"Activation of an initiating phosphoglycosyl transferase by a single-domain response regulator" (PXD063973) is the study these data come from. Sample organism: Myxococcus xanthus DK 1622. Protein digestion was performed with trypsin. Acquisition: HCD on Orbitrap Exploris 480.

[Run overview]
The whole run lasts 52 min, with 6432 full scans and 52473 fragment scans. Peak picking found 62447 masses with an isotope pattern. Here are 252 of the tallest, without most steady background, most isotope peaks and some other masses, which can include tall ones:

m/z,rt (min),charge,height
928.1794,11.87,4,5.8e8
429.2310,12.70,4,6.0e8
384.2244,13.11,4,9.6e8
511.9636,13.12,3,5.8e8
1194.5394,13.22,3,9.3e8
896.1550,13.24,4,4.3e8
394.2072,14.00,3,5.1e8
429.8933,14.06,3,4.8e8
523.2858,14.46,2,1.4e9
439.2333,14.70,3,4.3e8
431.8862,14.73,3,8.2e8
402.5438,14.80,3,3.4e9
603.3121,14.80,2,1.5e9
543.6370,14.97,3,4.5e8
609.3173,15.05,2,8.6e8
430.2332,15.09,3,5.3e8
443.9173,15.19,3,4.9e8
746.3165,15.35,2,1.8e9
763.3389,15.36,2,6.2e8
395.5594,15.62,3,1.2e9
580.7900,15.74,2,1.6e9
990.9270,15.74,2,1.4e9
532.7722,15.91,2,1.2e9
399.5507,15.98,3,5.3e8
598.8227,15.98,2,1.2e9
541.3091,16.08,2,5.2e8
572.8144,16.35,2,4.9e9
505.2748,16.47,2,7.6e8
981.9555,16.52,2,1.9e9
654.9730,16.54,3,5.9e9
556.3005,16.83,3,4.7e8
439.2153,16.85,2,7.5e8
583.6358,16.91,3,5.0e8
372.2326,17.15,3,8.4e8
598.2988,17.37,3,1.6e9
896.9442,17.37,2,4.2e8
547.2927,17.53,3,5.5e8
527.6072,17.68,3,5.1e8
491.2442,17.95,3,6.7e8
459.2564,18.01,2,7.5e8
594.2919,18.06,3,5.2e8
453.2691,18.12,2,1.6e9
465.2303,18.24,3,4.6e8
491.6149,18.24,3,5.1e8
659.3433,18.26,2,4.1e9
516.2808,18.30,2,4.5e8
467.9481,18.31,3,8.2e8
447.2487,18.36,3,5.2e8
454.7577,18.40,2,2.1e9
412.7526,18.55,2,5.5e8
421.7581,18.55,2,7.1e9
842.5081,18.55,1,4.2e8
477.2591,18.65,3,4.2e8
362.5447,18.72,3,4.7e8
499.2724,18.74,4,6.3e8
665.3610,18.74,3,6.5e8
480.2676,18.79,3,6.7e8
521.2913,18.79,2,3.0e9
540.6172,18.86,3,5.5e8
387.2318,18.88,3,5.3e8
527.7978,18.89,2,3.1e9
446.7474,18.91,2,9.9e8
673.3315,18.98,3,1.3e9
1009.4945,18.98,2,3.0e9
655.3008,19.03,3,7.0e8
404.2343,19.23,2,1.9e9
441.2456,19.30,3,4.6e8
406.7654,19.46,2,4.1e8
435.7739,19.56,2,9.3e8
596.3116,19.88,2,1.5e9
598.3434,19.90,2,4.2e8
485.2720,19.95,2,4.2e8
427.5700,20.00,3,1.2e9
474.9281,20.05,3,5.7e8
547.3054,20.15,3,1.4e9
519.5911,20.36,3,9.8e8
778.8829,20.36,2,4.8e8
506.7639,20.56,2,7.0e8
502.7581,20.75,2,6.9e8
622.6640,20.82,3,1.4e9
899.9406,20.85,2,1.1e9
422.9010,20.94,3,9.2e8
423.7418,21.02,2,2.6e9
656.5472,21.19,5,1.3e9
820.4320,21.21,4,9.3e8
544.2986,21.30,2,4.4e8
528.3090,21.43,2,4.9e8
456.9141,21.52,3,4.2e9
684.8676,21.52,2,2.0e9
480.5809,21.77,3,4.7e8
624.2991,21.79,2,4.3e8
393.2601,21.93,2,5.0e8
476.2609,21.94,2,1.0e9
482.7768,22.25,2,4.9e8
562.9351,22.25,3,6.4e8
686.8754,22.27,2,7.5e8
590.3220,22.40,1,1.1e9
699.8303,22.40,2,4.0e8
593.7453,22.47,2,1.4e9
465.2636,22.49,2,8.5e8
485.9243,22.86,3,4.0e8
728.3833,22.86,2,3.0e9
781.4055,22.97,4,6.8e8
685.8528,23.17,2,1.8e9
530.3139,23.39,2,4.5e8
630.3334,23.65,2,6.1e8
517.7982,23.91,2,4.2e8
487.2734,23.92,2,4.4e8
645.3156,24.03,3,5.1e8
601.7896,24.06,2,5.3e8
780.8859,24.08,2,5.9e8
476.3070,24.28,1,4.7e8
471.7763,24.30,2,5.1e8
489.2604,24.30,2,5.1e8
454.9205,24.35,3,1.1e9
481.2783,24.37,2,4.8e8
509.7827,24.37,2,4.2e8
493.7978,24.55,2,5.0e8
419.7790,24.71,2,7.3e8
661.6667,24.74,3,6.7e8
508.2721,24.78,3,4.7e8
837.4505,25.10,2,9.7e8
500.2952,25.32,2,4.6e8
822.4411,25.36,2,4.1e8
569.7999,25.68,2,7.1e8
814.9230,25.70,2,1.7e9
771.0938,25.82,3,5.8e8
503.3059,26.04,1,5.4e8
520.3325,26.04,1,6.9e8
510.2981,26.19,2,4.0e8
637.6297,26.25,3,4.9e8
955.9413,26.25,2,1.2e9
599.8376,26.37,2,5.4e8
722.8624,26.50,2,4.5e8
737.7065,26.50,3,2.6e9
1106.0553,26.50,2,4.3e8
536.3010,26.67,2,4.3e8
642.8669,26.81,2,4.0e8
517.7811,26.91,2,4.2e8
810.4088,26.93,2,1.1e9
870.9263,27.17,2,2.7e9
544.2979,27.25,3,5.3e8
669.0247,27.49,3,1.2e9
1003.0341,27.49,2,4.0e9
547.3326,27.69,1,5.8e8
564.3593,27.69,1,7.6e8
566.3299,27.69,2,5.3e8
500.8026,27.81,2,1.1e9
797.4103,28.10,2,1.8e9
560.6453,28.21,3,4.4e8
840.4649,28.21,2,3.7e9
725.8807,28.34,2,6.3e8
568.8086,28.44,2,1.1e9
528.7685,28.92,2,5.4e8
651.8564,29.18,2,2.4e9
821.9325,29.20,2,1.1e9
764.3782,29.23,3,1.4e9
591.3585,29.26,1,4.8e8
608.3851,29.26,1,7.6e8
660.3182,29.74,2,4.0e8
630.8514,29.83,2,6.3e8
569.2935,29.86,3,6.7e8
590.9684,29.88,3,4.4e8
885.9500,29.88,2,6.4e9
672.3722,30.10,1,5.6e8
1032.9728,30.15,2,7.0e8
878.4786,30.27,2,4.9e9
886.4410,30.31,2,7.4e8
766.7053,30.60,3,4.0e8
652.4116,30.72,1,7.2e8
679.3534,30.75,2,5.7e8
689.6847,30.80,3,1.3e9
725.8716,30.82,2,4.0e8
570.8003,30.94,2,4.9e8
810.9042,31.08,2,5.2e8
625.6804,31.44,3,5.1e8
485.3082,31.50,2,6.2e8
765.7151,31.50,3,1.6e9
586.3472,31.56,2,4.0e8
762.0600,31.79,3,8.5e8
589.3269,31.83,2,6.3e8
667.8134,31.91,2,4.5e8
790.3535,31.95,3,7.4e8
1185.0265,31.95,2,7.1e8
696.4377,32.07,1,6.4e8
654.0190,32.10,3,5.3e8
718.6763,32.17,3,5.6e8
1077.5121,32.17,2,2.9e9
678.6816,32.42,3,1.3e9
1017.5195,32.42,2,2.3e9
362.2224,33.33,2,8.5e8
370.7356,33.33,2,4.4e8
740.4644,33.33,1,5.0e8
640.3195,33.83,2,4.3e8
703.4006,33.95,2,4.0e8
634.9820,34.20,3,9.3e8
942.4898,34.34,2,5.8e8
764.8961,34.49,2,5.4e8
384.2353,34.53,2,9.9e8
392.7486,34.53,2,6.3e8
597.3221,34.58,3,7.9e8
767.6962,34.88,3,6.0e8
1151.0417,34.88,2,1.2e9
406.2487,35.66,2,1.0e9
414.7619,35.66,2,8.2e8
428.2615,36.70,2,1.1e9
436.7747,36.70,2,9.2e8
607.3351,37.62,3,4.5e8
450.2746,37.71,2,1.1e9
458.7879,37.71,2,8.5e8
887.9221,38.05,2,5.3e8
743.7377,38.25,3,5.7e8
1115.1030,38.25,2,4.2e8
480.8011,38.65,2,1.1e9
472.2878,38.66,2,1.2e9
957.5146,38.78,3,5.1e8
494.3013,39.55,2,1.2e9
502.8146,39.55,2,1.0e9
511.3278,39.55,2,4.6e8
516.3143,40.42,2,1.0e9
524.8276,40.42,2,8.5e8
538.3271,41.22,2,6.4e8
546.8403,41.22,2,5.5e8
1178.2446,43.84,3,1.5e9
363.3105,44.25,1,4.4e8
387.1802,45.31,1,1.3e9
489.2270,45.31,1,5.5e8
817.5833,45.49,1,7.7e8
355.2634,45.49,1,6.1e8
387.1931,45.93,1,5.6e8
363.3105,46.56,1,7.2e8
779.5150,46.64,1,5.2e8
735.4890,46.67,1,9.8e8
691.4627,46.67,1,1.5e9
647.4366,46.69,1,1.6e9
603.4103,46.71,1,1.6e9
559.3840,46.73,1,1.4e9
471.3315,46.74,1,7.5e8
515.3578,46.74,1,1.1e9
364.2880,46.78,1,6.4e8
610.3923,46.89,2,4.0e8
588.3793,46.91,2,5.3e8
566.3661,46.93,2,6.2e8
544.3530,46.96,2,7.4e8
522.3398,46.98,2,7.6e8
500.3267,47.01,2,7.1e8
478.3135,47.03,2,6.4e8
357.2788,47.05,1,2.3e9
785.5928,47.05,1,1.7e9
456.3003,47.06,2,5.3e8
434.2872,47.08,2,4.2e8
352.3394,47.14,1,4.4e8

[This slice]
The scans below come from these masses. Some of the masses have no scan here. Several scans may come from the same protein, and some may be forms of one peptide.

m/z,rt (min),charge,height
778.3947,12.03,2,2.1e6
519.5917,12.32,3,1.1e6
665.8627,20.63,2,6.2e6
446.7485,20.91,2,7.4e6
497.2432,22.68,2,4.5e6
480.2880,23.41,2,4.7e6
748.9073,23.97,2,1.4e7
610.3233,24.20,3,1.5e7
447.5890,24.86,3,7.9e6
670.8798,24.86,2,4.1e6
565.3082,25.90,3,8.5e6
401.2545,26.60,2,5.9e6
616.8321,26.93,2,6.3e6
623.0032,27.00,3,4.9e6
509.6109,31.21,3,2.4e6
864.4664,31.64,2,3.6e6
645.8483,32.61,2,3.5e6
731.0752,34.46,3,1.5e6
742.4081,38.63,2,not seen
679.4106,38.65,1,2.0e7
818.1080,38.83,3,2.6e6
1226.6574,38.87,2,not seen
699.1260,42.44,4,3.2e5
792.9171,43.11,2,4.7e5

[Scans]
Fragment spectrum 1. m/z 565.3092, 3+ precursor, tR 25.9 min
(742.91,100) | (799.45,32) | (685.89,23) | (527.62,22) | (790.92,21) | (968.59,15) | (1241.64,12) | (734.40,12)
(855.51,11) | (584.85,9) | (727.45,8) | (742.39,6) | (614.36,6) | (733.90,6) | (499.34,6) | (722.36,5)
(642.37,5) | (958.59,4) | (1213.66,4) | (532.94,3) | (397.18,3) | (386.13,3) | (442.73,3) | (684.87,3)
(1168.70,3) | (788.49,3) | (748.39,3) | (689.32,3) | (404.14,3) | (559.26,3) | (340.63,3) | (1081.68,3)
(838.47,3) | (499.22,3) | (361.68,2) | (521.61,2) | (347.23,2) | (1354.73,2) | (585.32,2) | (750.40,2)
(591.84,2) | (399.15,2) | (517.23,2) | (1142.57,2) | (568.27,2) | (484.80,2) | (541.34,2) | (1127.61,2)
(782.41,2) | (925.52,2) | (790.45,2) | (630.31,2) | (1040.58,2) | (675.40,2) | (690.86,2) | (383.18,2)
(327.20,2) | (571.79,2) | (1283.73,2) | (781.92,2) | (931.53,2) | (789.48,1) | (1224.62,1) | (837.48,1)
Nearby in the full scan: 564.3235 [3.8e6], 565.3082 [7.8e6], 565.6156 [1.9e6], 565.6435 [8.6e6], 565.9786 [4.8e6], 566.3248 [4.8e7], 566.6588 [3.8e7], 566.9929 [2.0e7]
Assigned peaks: y3 +ISK = 347.23, y6 +QTV = 675.40, y7 +L = 788.49, y9 +GL = 958.59, y11++ +SH = 591.84, y13++ +AD = 684.87, y14++ +D = 742.39, y15++ +P = 790.92, y15+++ = 527.62, b8++ = 397.18, y15-H2O++ = 781.92, y15-H2O++ M+1 = 782.41
Peptide call: IPDADSHGLLQTVISK
How sure: 90%
Not ruled out: none
Protein: PilH (pilH, O30385)

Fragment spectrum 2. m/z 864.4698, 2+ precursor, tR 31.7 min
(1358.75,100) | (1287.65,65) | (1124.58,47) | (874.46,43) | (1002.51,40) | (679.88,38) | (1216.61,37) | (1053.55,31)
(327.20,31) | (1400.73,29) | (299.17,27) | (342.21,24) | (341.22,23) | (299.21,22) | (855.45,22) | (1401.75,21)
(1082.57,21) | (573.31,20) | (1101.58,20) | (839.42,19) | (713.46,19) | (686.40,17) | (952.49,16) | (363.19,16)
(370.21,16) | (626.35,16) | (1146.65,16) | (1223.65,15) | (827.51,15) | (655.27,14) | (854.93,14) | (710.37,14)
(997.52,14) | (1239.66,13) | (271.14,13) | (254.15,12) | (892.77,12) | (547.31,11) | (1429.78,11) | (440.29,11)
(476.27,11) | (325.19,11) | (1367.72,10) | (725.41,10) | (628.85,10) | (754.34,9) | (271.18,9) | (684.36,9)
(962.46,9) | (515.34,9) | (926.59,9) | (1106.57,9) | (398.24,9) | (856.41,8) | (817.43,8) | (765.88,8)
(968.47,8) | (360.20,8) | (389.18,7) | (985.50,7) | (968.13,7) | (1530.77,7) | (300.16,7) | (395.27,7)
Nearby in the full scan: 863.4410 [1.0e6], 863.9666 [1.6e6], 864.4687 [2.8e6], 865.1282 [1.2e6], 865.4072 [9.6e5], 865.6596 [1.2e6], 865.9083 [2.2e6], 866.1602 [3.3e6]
Assigned peaks: y3 +NAR = 360.20, y5 +NV = 573.31, y6 +I = 686.40, y7 +M = 817.43, y8 +G = 874.46, y9 +Q = 1002.51, y10 +V = 1101.58, y11 +D = 1216.61, y12 +A = 1287.65, y13 +I = 1400.73, b4 = 327.20, b5 +I = 440.29, b7 +AD = 626.35, b8 +V = 725.41, b14 = 1367.72, y9-NH3 = 985.50, a4 = 299.21, p-NH3++ = 855.45, int IAD = 300.16, int GAVI = 341.22
Peptide call: VGAVIADVQGMINVNAR isolated at M+1
How sure: 99%
Not ruled out: none
Protein: Diguanylate cyclase (MXAN_5347, Q1D1H6)

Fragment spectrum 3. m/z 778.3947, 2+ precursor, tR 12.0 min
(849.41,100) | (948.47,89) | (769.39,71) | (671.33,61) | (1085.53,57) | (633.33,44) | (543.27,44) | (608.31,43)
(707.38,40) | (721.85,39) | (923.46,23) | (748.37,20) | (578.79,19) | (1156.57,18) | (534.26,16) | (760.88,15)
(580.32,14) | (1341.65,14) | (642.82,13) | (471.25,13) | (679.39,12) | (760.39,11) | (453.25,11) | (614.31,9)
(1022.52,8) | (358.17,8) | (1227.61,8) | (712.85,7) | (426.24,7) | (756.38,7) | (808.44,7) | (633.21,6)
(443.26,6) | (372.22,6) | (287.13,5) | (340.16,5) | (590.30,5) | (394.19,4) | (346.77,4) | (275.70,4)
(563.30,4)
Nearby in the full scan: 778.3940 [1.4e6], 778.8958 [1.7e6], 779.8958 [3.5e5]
Assigned peaks: y5 = 534.26, y6 +V = 633.33, y8 +TD = 849.41, y9 +V = 948.47, y10 +H = 1085.53, y10++ = 543.27, y11 +A = 1156.57, y11++ = 578.79, y12 +A = 1227.61, y12++ = 614.31, y13++ +G = 642.82, y14 +G = 1341.65, y14++ = 671.33, y15++ +T = 721.85, b6 = 471.25, b7 +H = 608.31, b8 +V = 707.38, b9 +T = 808.44, b10 +D = 923.46, b11 +V = 1022.52, y15-H2O++ = 712.85, b6-H2O = 453.25, a6 = 443.26, a7 = 580.32, a8 = 679.39, p-H2O++ = 769.39, int TGGA = 287.13
Peptide call: LTGGAAHVTDVSNASR
How sure: 99%
Not ruled out: none
Protein: Glycerol kinase (glpK, Q1CXI5)

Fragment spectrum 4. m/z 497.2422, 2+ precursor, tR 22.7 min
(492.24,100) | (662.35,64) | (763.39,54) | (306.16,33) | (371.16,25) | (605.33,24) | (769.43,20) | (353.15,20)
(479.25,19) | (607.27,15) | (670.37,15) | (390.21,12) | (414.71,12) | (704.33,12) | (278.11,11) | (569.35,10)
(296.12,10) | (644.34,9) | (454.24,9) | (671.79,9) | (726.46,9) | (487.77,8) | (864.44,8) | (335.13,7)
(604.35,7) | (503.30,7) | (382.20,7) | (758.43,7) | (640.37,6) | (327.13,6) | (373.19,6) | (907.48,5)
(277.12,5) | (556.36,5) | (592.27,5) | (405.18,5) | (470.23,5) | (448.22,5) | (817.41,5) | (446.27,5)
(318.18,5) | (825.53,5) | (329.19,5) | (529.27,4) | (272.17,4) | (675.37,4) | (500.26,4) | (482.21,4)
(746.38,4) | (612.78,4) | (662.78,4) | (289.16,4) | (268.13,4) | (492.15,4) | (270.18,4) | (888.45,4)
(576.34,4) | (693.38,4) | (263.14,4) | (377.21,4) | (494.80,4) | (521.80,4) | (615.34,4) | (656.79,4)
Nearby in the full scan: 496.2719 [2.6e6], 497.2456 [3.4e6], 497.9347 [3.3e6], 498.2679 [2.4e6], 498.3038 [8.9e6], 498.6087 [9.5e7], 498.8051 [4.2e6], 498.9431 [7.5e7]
Assigned peaks: y2 +MR = 306.16, y3 +W = 492.24, y4 +L = 605.33, y5 +G = 662.35, y6 +T = 763.39, y6++ = 382.20, y7 +T = 864.44, y6-H2O++ = 373.19, b4-H2O = 371.16
Peptide call: ETTGLWMR
How sure: 90%
Not ruled out: none
Protein: Glycerol kinase (glpK, Q1CXI5)
Looks chimeric with: KAM(ox)LEDIATLTGGR, charge 3, m/z 497.93; its peaks: y3 = 289.16, y4 = 390.21, y5 = 503.30, b6 = 704.33, b7 = 817.41, b8 = 888.45

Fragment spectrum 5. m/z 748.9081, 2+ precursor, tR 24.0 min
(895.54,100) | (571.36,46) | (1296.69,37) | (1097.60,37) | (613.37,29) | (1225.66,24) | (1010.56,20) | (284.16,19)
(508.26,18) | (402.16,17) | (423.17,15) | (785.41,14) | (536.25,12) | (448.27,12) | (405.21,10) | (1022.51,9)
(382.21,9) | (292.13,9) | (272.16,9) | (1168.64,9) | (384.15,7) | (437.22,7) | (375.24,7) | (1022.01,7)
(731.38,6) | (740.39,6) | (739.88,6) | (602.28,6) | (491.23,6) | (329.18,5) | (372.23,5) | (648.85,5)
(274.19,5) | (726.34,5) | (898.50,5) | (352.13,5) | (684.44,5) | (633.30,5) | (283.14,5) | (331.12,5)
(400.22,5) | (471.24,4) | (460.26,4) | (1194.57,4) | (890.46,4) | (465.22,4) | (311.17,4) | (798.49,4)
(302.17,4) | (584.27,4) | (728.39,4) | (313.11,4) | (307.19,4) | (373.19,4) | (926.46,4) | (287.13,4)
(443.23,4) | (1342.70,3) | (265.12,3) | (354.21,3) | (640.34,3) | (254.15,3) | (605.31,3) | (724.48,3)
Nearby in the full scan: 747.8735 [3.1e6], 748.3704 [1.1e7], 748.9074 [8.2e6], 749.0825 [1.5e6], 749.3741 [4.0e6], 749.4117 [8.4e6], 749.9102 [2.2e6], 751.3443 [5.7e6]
Assigned peaks: y3 +SIR = 375.24, y5 +PV = 571.36, y6 +L = 684.44, y7 +N = 798.49, y8 +P = 895.54, y8++ = 448.27, y9 +D = 1010.56, y10 +S = 1097.60, y11 +A = 1168.64, y12 +G = 1225.66, y13 +A = 1296.69, y13++ = 648.85, b3 +TVA = 272.16, b4 +G = 329.18, b5 +A = 400.22, b7 +SD = 602.28, b10 +PNL = 926.46, y13-NH3++ = 640.34, b3-H2O = 254.15, b4-H2O = 311.17, b5-H2O = 382.21, b7-H2O = 584.27, a5 = 372.23, int PVS = 284.16, int AGAS = 287.13, int GASD = 331.12
Peptide call: TVAGASDPNLPVSIR
How sure: 99%
Not ruled out: none
Protein: PilH (pilH, O30385)

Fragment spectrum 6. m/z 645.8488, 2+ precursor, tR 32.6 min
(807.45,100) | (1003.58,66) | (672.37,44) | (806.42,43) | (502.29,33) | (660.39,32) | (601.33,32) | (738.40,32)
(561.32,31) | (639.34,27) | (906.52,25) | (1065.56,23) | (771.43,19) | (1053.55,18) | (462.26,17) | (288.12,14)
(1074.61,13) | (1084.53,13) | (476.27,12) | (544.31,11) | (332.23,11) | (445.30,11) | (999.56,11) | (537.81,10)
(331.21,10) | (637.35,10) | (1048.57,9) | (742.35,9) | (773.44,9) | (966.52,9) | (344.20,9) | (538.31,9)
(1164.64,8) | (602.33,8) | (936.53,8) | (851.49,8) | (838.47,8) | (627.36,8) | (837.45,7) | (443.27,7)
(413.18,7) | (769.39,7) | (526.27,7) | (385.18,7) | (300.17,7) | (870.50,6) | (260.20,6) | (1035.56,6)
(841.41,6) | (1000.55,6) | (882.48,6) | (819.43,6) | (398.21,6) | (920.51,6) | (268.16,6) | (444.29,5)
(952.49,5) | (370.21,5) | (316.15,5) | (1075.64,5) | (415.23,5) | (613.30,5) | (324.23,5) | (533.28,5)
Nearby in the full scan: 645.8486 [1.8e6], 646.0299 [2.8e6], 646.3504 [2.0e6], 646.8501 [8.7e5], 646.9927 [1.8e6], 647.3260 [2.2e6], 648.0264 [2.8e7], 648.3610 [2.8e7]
Assigned peaks: y3 +GVR = 331.21, y4 +M = 462.26, y5 +V = 561.32, y6 +V = 660.39, y7 +F = 807.45, y8 +V = 906.52, y9 +P = 1003.58, y9++ = 502.29, y10 +A = 1074.61, y10++ = 537.81, b3 +TDA = 288.12, b4 +P = 385.18, b6-H2O = 613.30, p-NH3++ = 637.35, int APV = 268.16, int PVF = 344.20, int APVF = 415.23
Peptide call: TDAPVFVVMGVR
How sure: 99%
Not ruled out: none
Protein: Bacterial lipid A biosynthesis acyltransferase (MXAN_7159, Q1CWF1)
Looks chimeric with: GKNPAVDSLSDIVYSELK, charge 3, m/z 645.67; its peaks: y2 = 260.20, b3 = 300.17, y4 = 476.27, y5 = 639.34, y6 = 738.40, b8 = 769.39, y7 = 851.49, b9 = 882.48, y8 = 966.52, y9 = 1053.55, b11 = 1084.53

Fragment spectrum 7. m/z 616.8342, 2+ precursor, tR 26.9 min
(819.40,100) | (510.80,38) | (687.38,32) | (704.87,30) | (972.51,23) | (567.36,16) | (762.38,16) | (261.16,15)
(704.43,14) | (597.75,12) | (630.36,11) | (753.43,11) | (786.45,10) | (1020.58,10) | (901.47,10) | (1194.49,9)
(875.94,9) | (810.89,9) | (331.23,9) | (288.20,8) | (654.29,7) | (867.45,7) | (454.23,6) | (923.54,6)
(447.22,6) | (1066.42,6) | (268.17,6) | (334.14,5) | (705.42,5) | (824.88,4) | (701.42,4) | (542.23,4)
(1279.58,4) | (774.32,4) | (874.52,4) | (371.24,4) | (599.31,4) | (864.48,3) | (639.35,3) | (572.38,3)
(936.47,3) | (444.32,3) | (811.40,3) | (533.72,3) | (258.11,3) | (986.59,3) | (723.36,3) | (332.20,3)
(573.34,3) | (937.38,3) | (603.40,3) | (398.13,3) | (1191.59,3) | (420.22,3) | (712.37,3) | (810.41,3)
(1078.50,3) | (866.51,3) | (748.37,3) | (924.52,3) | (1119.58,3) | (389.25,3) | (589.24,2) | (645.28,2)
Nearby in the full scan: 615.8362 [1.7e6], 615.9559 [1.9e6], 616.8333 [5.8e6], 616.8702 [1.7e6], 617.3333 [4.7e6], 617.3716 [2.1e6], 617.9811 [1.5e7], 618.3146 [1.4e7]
Assigned peaks: y4 = 420.22, y6 +PL = 630.36, y7 +G = 687.38, y8 +V = 786.45, y9 +D = 901.47, y10 +A = 972.51, y11 +F = 1119.58, b2 +LF = 261.16, b3 +A = 332.20, b4 +D = 447.22, int GPL = 268.17, int FAD = 334.14
Peptide call: LFADVGPLSSAR
How sure: 99%
Not ruled out: none
Protein: Prepilin-type N-terminal cleavage/methylation domain protein (MXAN_1368, Q1DCJ8)

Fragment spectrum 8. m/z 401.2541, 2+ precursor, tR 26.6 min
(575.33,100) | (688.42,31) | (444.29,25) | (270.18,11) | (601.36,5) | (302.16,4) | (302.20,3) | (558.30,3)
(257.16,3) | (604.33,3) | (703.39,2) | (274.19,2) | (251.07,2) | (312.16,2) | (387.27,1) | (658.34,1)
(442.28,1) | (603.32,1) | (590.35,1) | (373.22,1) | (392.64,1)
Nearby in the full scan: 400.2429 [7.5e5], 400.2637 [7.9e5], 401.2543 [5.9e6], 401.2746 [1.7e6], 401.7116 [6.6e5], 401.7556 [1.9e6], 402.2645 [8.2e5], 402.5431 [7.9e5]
Assigned peaks: y2 +VR = 274.19, y3 +L = 387.27, y4 +G = 444.29, y5 +M = 575.33, y6 +L = 688.42, y2-NH3 = 257.16, y5-NH3 = 558.30, int GLV = 270.18
Peptide call: ILMGLVR
How sure: 99%
Not ruled out: none
Protein: PilH (pilH, O30385)

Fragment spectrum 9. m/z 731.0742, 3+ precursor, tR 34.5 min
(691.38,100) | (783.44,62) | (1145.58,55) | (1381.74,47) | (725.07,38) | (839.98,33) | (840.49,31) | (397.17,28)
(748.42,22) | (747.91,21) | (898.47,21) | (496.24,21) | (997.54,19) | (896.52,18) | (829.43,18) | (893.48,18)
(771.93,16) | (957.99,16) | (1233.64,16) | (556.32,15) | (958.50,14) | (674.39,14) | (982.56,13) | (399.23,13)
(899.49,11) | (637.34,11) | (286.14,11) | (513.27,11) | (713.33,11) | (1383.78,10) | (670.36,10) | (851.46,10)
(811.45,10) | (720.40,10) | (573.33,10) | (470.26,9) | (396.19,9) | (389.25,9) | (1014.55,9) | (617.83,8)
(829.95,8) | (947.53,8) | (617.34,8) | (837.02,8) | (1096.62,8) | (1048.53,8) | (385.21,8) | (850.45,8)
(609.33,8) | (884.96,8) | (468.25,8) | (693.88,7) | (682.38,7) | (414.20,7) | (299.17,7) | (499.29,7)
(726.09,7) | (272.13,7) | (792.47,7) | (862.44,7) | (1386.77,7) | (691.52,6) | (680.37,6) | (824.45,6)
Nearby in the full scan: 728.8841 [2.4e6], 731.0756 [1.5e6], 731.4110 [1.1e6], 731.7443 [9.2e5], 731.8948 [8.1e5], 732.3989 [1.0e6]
Assigned peaks: y3 +LTR = 389.25, y6 +GID = 674.39, y7 +H = 811.45, y8 +S = 898.47, y9 +V = 997.54, y10 +V = 1096.62, y13 +PST = 1381.74, y13++ = 691.38, y14++ +L = 747.91, y15++ +A = 783.44, y16++ +I = 839.98, y19++ +ADV = 982.56, b3 +QVA = 299.17, b4 +D = 414.20, b5 +V = 513.27, y13-H2O++ = 682.38, b4-H2O = 396.19, b4-NH3 = 397.17, b5-NH3 = 496.24, b6-NH3 = 609.33, b7-NH3 = 680.37, b8-H2O = 792.47, b18-NH3++ = 893.48, p-H2O+++ = 725.07, int VAD = 286.14, int VADV = 385.21, int ADVI = 399.23
Peptide call: QVADVIALPSTVVSHGIDLTR
How sure: 99%
Not ruled out: none
Protein: Lipopolysaccharide core biosynthesis mannosyltransferase (MXAN_4713, Q1D398)

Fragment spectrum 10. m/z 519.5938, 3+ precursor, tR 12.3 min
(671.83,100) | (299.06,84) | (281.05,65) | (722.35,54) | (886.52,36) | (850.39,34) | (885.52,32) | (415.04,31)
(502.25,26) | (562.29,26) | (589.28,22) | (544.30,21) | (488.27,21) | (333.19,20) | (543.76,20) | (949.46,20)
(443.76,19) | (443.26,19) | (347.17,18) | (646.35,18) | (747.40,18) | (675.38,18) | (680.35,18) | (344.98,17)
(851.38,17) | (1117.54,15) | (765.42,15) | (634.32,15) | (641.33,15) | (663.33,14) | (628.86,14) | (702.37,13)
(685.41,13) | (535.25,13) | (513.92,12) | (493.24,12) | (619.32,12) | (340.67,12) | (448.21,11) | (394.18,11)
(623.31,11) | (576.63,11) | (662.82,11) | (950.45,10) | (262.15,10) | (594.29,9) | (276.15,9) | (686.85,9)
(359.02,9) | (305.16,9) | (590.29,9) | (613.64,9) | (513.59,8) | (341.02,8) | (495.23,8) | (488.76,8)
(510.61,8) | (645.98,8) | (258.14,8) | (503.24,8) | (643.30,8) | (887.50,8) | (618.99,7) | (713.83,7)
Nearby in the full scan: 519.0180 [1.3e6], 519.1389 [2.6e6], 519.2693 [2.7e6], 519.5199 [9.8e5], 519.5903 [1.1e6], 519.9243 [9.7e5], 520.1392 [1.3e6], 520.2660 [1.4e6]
Relative to scan 3, this peptide measures about 0.98 Da heavier. Moved by the same mass, divided by the ion's charge: scan 3's y5 to 535.25, y6 to 634.32, y8 to 850.39, y9 to 949.46, y10++ to 543.76.
Assigned peaks: y2 +SR = 262.15, y3 +A = 333.19, y4 +N(deam) = 448.21, y5 +S = 535.25, y6 +V = 634.32, y8 +TD = 850.39, y9 +V = 949.46, y10++ +H = 543.76, y13++ +GAA = 643.30, y14++ +G = 671.83, y15++ +T = 722.35, y14-H2O++ = 662.82, y15-NH3++ = 713.83, p-H2O+++ = 513.59, p-NH3+++ = 513.92
Peptide call: LTGGAAHVTDVSN(deam)ASR
How sure: 99%
Not ruled out: none
Protein: Glycerol kinase (glpK, Q1CXI5)

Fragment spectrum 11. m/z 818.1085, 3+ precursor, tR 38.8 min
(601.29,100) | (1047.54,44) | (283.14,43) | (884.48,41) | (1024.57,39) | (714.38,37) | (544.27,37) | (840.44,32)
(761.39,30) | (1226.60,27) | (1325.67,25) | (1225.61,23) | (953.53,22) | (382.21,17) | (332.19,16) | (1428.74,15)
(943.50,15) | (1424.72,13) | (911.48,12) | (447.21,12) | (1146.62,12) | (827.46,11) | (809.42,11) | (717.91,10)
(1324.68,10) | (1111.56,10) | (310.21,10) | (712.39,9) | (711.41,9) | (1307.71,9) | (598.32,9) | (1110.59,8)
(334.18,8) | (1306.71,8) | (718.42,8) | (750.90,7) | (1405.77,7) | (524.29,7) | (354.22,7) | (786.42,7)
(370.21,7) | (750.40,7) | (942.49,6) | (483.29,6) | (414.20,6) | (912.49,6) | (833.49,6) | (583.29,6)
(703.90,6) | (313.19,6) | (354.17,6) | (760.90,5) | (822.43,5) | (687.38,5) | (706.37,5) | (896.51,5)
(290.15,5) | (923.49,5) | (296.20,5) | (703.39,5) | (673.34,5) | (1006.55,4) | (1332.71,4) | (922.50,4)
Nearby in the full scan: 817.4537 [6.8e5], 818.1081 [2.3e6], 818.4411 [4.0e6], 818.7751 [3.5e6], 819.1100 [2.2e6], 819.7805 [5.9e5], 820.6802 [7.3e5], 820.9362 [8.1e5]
Assigned peaks: y4 = 332.19, y5 +N(deam) = 447.21, y6 +P = 544.27, y7 +G = 601.29, y8 +L = 714.38, y9 +L = 827.46, y10 +G = 884.48, y11 +Y = 1047.54, y12 +V = 1146.62, y15 +PGQ = 1428.74, y16++ +A = 750.40, b3 +ALQ = 313.19, b4 +G = 370.21, b5 +L = 483.29, b6 +D = 598.32, b7 +L = 711.41, b8 +E = 840.44, b9 +I = 953.53, b10 +A = 1024.57, b13 +PGQ = 1306.71, b14 +V = 1405.77, y15-NH3++ = 706.37, b8-H2O = 822.43, b10-H2O = 1006.55, int PGQ = 283.14, int YGL = 334.18, int APGQ = 354.17, int PGQV = 382.21, int QGLD = 414.20, y16++ M+1 = 750.90, b13 M+1 = 1307.71
Peptide call: ALQGLDLEIAPGQVYGLLGPN(deam)GAGK
How sure: 98%
Not ruled out: none
Protein: PilH (pilH, O30385)

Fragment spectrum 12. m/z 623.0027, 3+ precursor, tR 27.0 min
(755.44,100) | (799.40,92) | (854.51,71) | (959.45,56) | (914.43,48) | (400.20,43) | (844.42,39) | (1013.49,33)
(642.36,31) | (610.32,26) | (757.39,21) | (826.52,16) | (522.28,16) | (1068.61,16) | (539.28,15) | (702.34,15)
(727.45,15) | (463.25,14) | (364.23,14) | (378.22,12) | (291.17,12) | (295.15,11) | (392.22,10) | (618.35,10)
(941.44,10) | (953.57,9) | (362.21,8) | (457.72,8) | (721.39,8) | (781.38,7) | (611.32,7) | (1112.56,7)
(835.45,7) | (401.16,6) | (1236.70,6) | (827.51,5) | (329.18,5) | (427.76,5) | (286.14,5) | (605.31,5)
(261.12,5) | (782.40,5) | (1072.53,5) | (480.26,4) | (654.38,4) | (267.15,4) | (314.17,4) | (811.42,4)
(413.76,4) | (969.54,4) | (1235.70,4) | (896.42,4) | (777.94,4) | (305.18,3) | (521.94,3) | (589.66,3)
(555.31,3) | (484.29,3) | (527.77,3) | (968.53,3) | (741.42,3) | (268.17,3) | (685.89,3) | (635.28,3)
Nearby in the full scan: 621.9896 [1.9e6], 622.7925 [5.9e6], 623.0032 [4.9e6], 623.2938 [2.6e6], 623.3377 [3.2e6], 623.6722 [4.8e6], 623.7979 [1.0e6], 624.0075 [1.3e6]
Assigned peaks: y3 +GTK = 305.18, y4 +S = 392.22, y5 +F = 539.28, y6 +Y = 702.34, y7 +P = 799.40, y7++ = 400.20, y8 +D = 914.43, y8++ = 457.72, y9 +V = 1013.49, y10 +V = 1112.56, b4 = 484.29, b6 +TG = 642.36, b7 +L = 755.44, b7++ = 378.22, b8 +V = 854.51, b8++ = 427.76, b9 +V = 953.57, b10 +D = 1068.61, y8-H2O = 896.42, a7 = 727.45, int PY = 261.12, int VVD = 314.17
Peptide call: VREVTGLVVDPYFSGTK
How sure: 99%
Not ruled out: none
Protein: Glycerol kinase (glpK, Q1CXI5)
Looks chimeric with: GDIDSFFTASGK, charge 2, m/z 622.79; its peaks: b3 = 286.14, y3 = 291.17, y4 = 362.21, y5 = 463.25, y6 = 610.32, y7 = 757.39, y8 = 844.42, y9 = 959.45, y10 = 1072.53

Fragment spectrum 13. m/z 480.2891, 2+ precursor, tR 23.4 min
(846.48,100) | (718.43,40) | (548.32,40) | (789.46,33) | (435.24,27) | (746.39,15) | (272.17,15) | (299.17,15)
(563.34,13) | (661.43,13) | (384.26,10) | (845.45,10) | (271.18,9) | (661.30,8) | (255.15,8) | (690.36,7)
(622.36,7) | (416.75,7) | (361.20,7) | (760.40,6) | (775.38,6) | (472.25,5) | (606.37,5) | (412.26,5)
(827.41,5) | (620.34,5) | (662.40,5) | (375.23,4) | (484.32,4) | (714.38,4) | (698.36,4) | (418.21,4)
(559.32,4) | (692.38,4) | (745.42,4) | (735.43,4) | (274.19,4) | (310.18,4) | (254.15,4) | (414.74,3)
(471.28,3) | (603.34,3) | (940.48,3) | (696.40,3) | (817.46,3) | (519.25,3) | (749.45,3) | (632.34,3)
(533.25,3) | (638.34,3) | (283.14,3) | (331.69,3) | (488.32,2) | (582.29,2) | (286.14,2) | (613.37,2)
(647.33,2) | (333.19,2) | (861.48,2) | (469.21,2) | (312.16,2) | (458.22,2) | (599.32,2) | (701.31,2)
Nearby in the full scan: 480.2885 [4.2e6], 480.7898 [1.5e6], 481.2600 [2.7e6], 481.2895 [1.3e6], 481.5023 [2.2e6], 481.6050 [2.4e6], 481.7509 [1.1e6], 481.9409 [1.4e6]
Assigned peaks: y2 +PR = 272.17, y3 +Y = 435.24, y4 +I = 548.32, y6 +GL = 718.43, y7 +A = 789.46, y8 +G = 846.48, b4 = 299.17, b5 +L = 412.26, y2-NH3 = 255.15, y3-NH3 = 418.21, a4 = 271.18, a5 = 384.26, p-H2O++ = 471.28
Peptide call: IGAGLIYPR
How sure: 99%
Not ruled out: none
Protein: Bacterial lipid A biosynthesis acyltransferase (MXAN_7159, Q1CWF1)

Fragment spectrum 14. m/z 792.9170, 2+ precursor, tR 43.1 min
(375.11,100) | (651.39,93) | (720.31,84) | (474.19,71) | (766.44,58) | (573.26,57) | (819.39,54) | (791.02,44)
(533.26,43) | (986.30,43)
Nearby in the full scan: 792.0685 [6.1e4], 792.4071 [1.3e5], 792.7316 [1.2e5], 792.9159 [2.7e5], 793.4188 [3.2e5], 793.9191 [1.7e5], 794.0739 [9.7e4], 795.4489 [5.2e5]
Assigned peaks: y9 = 766.44, b4 = 375.11, b5 +V = 474.19, b6 +V = 573.26, b7 +F = 720.31, b8 +V = 819.39
Peptide call: DSGDVVFVPALAGLGAP
How sure: 90%
Not ruled out: none
Protein: Glycerol kinase (glpK, Q1CXI5)

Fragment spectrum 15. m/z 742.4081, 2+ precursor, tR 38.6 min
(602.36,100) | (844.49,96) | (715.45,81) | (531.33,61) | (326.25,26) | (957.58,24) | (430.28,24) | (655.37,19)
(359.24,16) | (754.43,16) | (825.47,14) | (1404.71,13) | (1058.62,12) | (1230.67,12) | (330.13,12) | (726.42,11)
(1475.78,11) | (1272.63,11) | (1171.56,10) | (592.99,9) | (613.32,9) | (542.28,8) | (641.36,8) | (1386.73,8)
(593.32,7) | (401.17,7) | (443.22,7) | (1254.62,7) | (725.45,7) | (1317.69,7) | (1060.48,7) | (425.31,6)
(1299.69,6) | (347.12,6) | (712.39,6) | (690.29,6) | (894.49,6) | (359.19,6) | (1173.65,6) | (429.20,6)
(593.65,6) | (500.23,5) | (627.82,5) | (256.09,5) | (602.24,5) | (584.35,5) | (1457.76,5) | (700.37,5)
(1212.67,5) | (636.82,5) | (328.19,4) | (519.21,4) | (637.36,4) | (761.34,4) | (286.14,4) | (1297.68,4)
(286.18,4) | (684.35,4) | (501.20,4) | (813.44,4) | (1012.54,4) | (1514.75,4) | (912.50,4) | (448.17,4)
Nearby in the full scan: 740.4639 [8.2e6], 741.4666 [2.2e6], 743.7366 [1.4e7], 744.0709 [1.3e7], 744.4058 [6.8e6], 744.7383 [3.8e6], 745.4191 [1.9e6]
Assigned peaks: none
Peptide call: unidentified

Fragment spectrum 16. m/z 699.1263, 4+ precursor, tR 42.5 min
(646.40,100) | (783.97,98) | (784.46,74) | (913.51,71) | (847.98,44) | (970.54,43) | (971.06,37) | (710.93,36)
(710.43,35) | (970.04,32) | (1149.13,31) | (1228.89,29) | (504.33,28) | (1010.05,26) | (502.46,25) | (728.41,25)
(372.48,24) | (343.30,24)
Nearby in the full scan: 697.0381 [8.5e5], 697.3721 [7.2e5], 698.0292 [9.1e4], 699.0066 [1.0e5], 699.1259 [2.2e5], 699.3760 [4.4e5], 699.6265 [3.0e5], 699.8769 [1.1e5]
Assigned peaks: y12++ = 646.40, y13++ +Q = 710.43, y14++ +F = 783.97, y15++ +Q = 847.98, y16++ +M = 913.51, y17++ +L = 970.04, y13++ M+1 = 710.93, y17++ M+1 = 970.54
Peptide call: ADGGAAANNLLMQFQADVLGVPLVRPR
How sure: 60%
Not ruled out: none
Protein: Glycerol kinase (glpK, Q1CXI5), if the peptide is right

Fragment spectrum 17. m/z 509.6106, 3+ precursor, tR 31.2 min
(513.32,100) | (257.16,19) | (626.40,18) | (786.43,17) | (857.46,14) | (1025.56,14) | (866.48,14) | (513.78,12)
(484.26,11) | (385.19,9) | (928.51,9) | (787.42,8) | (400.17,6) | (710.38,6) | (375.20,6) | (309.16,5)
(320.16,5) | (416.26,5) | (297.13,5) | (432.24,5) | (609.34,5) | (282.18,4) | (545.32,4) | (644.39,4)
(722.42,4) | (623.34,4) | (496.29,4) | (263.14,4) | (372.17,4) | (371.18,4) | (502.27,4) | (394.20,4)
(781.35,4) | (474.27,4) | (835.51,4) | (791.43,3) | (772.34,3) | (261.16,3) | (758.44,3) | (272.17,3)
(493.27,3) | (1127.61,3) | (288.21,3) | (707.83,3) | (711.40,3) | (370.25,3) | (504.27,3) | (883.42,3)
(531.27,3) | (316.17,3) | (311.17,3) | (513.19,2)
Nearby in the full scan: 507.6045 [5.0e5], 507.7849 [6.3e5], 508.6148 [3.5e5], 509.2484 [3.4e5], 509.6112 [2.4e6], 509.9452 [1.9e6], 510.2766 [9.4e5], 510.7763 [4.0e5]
Assigned peaks: y2 +IR = 288.21, y3 +Q = 416.26, y4 +P = 513.32, y4++ = 257.16, y5 +L = 626.40, y6 +C(cam) = 786.43, y7 +A = 857.46, y8 +A = 928.51, y9 +P = 1025.56, b3 +AML = 316.17, b5 +SV = 502.27, y4-NH3 = 496.29, b4-H2O = 385.19, b5-H2O = 484.26, b9-H2O = 883.42, int PAAC(cam) = 400.17
Peptide call: AMLSVPAAC(cam)LPQIR
How sure: 99%
Not ruled out: none
Protein: Glycerol kinase (glpK, Q1CXI5)

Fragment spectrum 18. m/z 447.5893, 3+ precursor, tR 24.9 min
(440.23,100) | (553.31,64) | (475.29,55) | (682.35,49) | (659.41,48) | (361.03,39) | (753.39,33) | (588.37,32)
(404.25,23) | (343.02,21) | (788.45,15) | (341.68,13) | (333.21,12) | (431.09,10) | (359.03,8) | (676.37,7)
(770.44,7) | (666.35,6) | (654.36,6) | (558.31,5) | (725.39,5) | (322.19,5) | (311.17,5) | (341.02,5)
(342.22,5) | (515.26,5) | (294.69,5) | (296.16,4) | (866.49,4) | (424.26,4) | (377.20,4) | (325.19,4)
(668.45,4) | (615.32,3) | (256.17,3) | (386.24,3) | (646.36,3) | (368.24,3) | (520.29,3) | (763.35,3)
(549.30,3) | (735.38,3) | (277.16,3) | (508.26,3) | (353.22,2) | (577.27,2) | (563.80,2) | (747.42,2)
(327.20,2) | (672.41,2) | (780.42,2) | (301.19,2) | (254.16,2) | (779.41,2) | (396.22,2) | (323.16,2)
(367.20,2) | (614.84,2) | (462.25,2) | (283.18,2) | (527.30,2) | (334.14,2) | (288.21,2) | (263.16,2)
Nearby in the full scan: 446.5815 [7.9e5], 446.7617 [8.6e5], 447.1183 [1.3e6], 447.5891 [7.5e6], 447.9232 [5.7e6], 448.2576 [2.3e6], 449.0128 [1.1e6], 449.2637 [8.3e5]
Assigned peaks: y3 +SVK = 333.21, y4 +A = 404.25, y5 +A = 475.29, y6 +L = 588.37, y6++ = 294.69, y7 +A = 659.41, y8 +E = 788.45, b4 = 440.23, b5 +I = 553.31, b5++ = 277.16, b6 +E = 682.35, b6++ = 341.68, b7 +A = 753.39, b7++ = 377.20, y4-H2O = 386.24, y8-H2O = 770.44, b7-H2O = 735.38, a6 = 654.36, a7 = 725.39, int ALA = 256.17, int ALAA = 327.20
Peptide call: RAPDIEALAASVK
How sure: 99%
Not ruled out: none
Protein: Glycerol kinase (glpK, Q1CXI5)

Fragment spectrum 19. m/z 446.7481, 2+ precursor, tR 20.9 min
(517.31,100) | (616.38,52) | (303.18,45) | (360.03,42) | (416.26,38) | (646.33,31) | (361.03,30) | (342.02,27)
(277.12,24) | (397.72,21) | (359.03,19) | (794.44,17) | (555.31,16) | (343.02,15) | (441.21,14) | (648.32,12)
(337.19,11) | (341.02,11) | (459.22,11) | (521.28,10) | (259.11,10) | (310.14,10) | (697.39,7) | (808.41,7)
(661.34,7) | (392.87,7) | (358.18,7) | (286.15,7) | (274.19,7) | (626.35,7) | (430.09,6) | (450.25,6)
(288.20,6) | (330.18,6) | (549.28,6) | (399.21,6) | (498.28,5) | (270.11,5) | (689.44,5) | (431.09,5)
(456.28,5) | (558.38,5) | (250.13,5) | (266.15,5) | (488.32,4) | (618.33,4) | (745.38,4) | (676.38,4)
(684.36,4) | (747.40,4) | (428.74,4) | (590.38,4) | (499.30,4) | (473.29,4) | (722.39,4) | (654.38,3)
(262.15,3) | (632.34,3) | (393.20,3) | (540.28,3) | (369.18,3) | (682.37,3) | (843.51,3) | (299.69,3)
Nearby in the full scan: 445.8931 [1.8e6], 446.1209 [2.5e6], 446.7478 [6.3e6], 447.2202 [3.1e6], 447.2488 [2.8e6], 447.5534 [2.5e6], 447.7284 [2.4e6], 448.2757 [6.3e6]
Assigned peaks: y3 +AGR = 303.18, y4 +L = 416.26, y5 +T = 517.31, y6 +V = 616.38, b2 +EF = 277.12, y3-NH3 = 286.15, y5-H2O = 499.30, y6-H2O++ = 299.69, b2-H2O = 259.11, b3-H2O = 358.18, b4-H2O = 459.22
Peptide call: EFVTLAGR
How sure: 99%
Not ruled out: none
Protein: PilH (pilH, O30385)

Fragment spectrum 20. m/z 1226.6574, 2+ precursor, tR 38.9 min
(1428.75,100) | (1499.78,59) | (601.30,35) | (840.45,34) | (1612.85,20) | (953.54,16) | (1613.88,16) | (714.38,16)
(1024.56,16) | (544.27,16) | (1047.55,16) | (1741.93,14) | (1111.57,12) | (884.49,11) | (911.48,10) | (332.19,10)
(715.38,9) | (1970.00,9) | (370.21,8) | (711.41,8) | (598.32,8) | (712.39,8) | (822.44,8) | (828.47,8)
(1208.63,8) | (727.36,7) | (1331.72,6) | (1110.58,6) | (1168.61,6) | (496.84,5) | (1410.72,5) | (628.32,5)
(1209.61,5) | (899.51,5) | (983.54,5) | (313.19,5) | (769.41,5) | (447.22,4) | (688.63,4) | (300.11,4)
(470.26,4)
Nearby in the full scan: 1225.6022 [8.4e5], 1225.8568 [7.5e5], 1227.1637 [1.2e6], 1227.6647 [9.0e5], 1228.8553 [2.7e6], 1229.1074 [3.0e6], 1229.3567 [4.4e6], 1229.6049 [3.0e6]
Same neutral mass as scan 11, in a different charge state and at about the same time. Shared peaks include scan 11's y4, y5, y6, y7, y8, y10, y11 and y15.
Assigned peaks: y4 = 332.19, y5 +N(deam) = 447.22, y6 +P = 544.27, y7 +G = 601.30, y8 +L = 714.38, y10 +GL = 884.49, y11 +Y = 1047.55, y14 +GQV = 1331.72, y15 +P = 1428.75, y16 +A = 1499.78, y17 +I = 1612.85, y18 +E = 1741.93, y20 +DL = 1970.00, b3 +ALQ = 313.19, b4 +G = 370.21, b6 +LD = 598.32, b7 +L = 711.41, b8 +E = 840.45, b9 +I = 953.54, b10 +A = 1024.56, b8-H2O = 822.44
Peptide call: ALQGLDLEIAPGQVYGLLGPN(deam)GAGK
How sure: 98%
Not ruled out: none
Protein: PilH (pilH, O30385)

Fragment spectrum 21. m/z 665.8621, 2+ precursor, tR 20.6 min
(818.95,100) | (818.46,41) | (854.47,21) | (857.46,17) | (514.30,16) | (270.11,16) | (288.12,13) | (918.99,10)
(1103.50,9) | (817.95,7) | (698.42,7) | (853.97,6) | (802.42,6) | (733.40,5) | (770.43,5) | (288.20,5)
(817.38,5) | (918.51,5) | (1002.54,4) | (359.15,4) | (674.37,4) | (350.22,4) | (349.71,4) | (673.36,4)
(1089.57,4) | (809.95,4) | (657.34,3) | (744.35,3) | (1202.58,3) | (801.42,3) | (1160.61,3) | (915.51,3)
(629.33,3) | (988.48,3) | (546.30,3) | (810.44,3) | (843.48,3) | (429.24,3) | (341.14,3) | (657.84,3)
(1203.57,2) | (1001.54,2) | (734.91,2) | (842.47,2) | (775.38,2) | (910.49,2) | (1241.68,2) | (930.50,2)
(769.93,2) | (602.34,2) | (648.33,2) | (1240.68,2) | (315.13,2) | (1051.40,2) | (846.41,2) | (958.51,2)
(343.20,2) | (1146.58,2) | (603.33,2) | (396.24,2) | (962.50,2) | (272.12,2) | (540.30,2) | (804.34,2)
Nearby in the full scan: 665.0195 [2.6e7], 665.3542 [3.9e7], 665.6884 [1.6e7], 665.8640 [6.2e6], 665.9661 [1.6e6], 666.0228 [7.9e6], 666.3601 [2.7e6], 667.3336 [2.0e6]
Assigned peaks: y9 = 857.46, y9++ = 429.24, y10 +T = 958.51, y12 +ST = 1146.58, p-NH3++ = 657.34
Peptide call: LASTTPAMAVAAAR
How sure: 60%
Not ruled out: none
Protein: Bacterial lipid A biosynthesis acyltransferase (MXAN_7159, Q1CWF1), if the peptide is right

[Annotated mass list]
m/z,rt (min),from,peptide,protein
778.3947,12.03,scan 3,LTGGAAHVTDVSNASR,glpK
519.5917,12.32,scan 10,LTGGAAHVTDVSN(deam)ASR,glpK
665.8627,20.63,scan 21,LASTTPAMAVAAAR (uncertain),"Bacterial lipid A biosynthesis acyltransferase (Q1CWF1), if the peptide is right"
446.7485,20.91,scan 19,EFVTLAGR,pilH
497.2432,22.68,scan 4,ETTGLWMR,glpK
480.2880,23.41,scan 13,IGAGLIYPR,Bacterial lipid A biosynthesis acyltransferase (Q1CWF1)
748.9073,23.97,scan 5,TVAGASDPNLPVSIR,pilH
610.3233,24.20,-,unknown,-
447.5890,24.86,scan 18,RAPDIEALAASVK,glpK
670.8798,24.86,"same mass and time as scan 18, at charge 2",RAPDIEALAASVK,glpK
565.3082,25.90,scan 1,IPDADSHGLLQTVISK,pilH
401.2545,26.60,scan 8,ILMGLVR,pilH
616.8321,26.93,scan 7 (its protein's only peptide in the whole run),LFADVGPLSSAR,Prepilin-type N-terminal cleavage/methylation domain protein (Q1DCJ8) (rests on one peptide)
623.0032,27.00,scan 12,VREVTGLVVDPYFSGTK,glpK
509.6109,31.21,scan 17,AMLSVPAAC(cam)LPQIR,glpK
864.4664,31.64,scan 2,VGAVIADVQGMINVNAR isolated at M+1,Diguanylate cyclase (Q1D1H6)
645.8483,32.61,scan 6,TDAPVFVVMGVR,Bacterial lipid A biosynthesis acyltransferase (Q1CWF1)
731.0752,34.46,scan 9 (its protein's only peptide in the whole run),QVADVIALPSTVVSHGIDLTR,Lipopolysaccharide core biosynthesis mannosyltransferase (Q1D398) (rests on one peptide)
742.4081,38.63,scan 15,unknown,-
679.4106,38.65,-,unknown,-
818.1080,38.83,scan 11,ALQGLDLEIAPGQVYGLLGPN(deam)GAGK,pilH
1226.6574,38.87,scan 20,ALQGLDLEIAPGQVYGLLGPN(deam)GAGK,pilH
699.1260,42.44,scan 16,ADGGAAANNLLMQFQADVLGVPLVRPR (uncertain),"glpK, if the peptide is right"
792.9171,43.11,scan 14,DSGDVVFVPALAGLGAP,glpK

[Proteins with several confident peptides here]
- Scans 1, 5, 8, 11, 19 and 20: 5 peptides of PilH (pilH, O30385). These scans cover residues 2-16, 34-58, 64-70, 109-116 and 276-291 of its 326 residues.
- Scans 3, 4, 10, 12, 14, 17 and 18: 6 peptides of Glycerol kinase (glpK, Q1CXI5). These scans cover residues 85-92, 125-141, 174-189, 206-219 and 328-357 of its 496 residues. Scan 16 may belong here too.
- Scans 6 and 13: 2 peptides of Bacterial lipid A biosynthesis acyltransferase (MXAN_7159, Q1CWF1). These scans cover residues 206-214 and 266-277 of its 361 residues. Scan 21 may belong here too.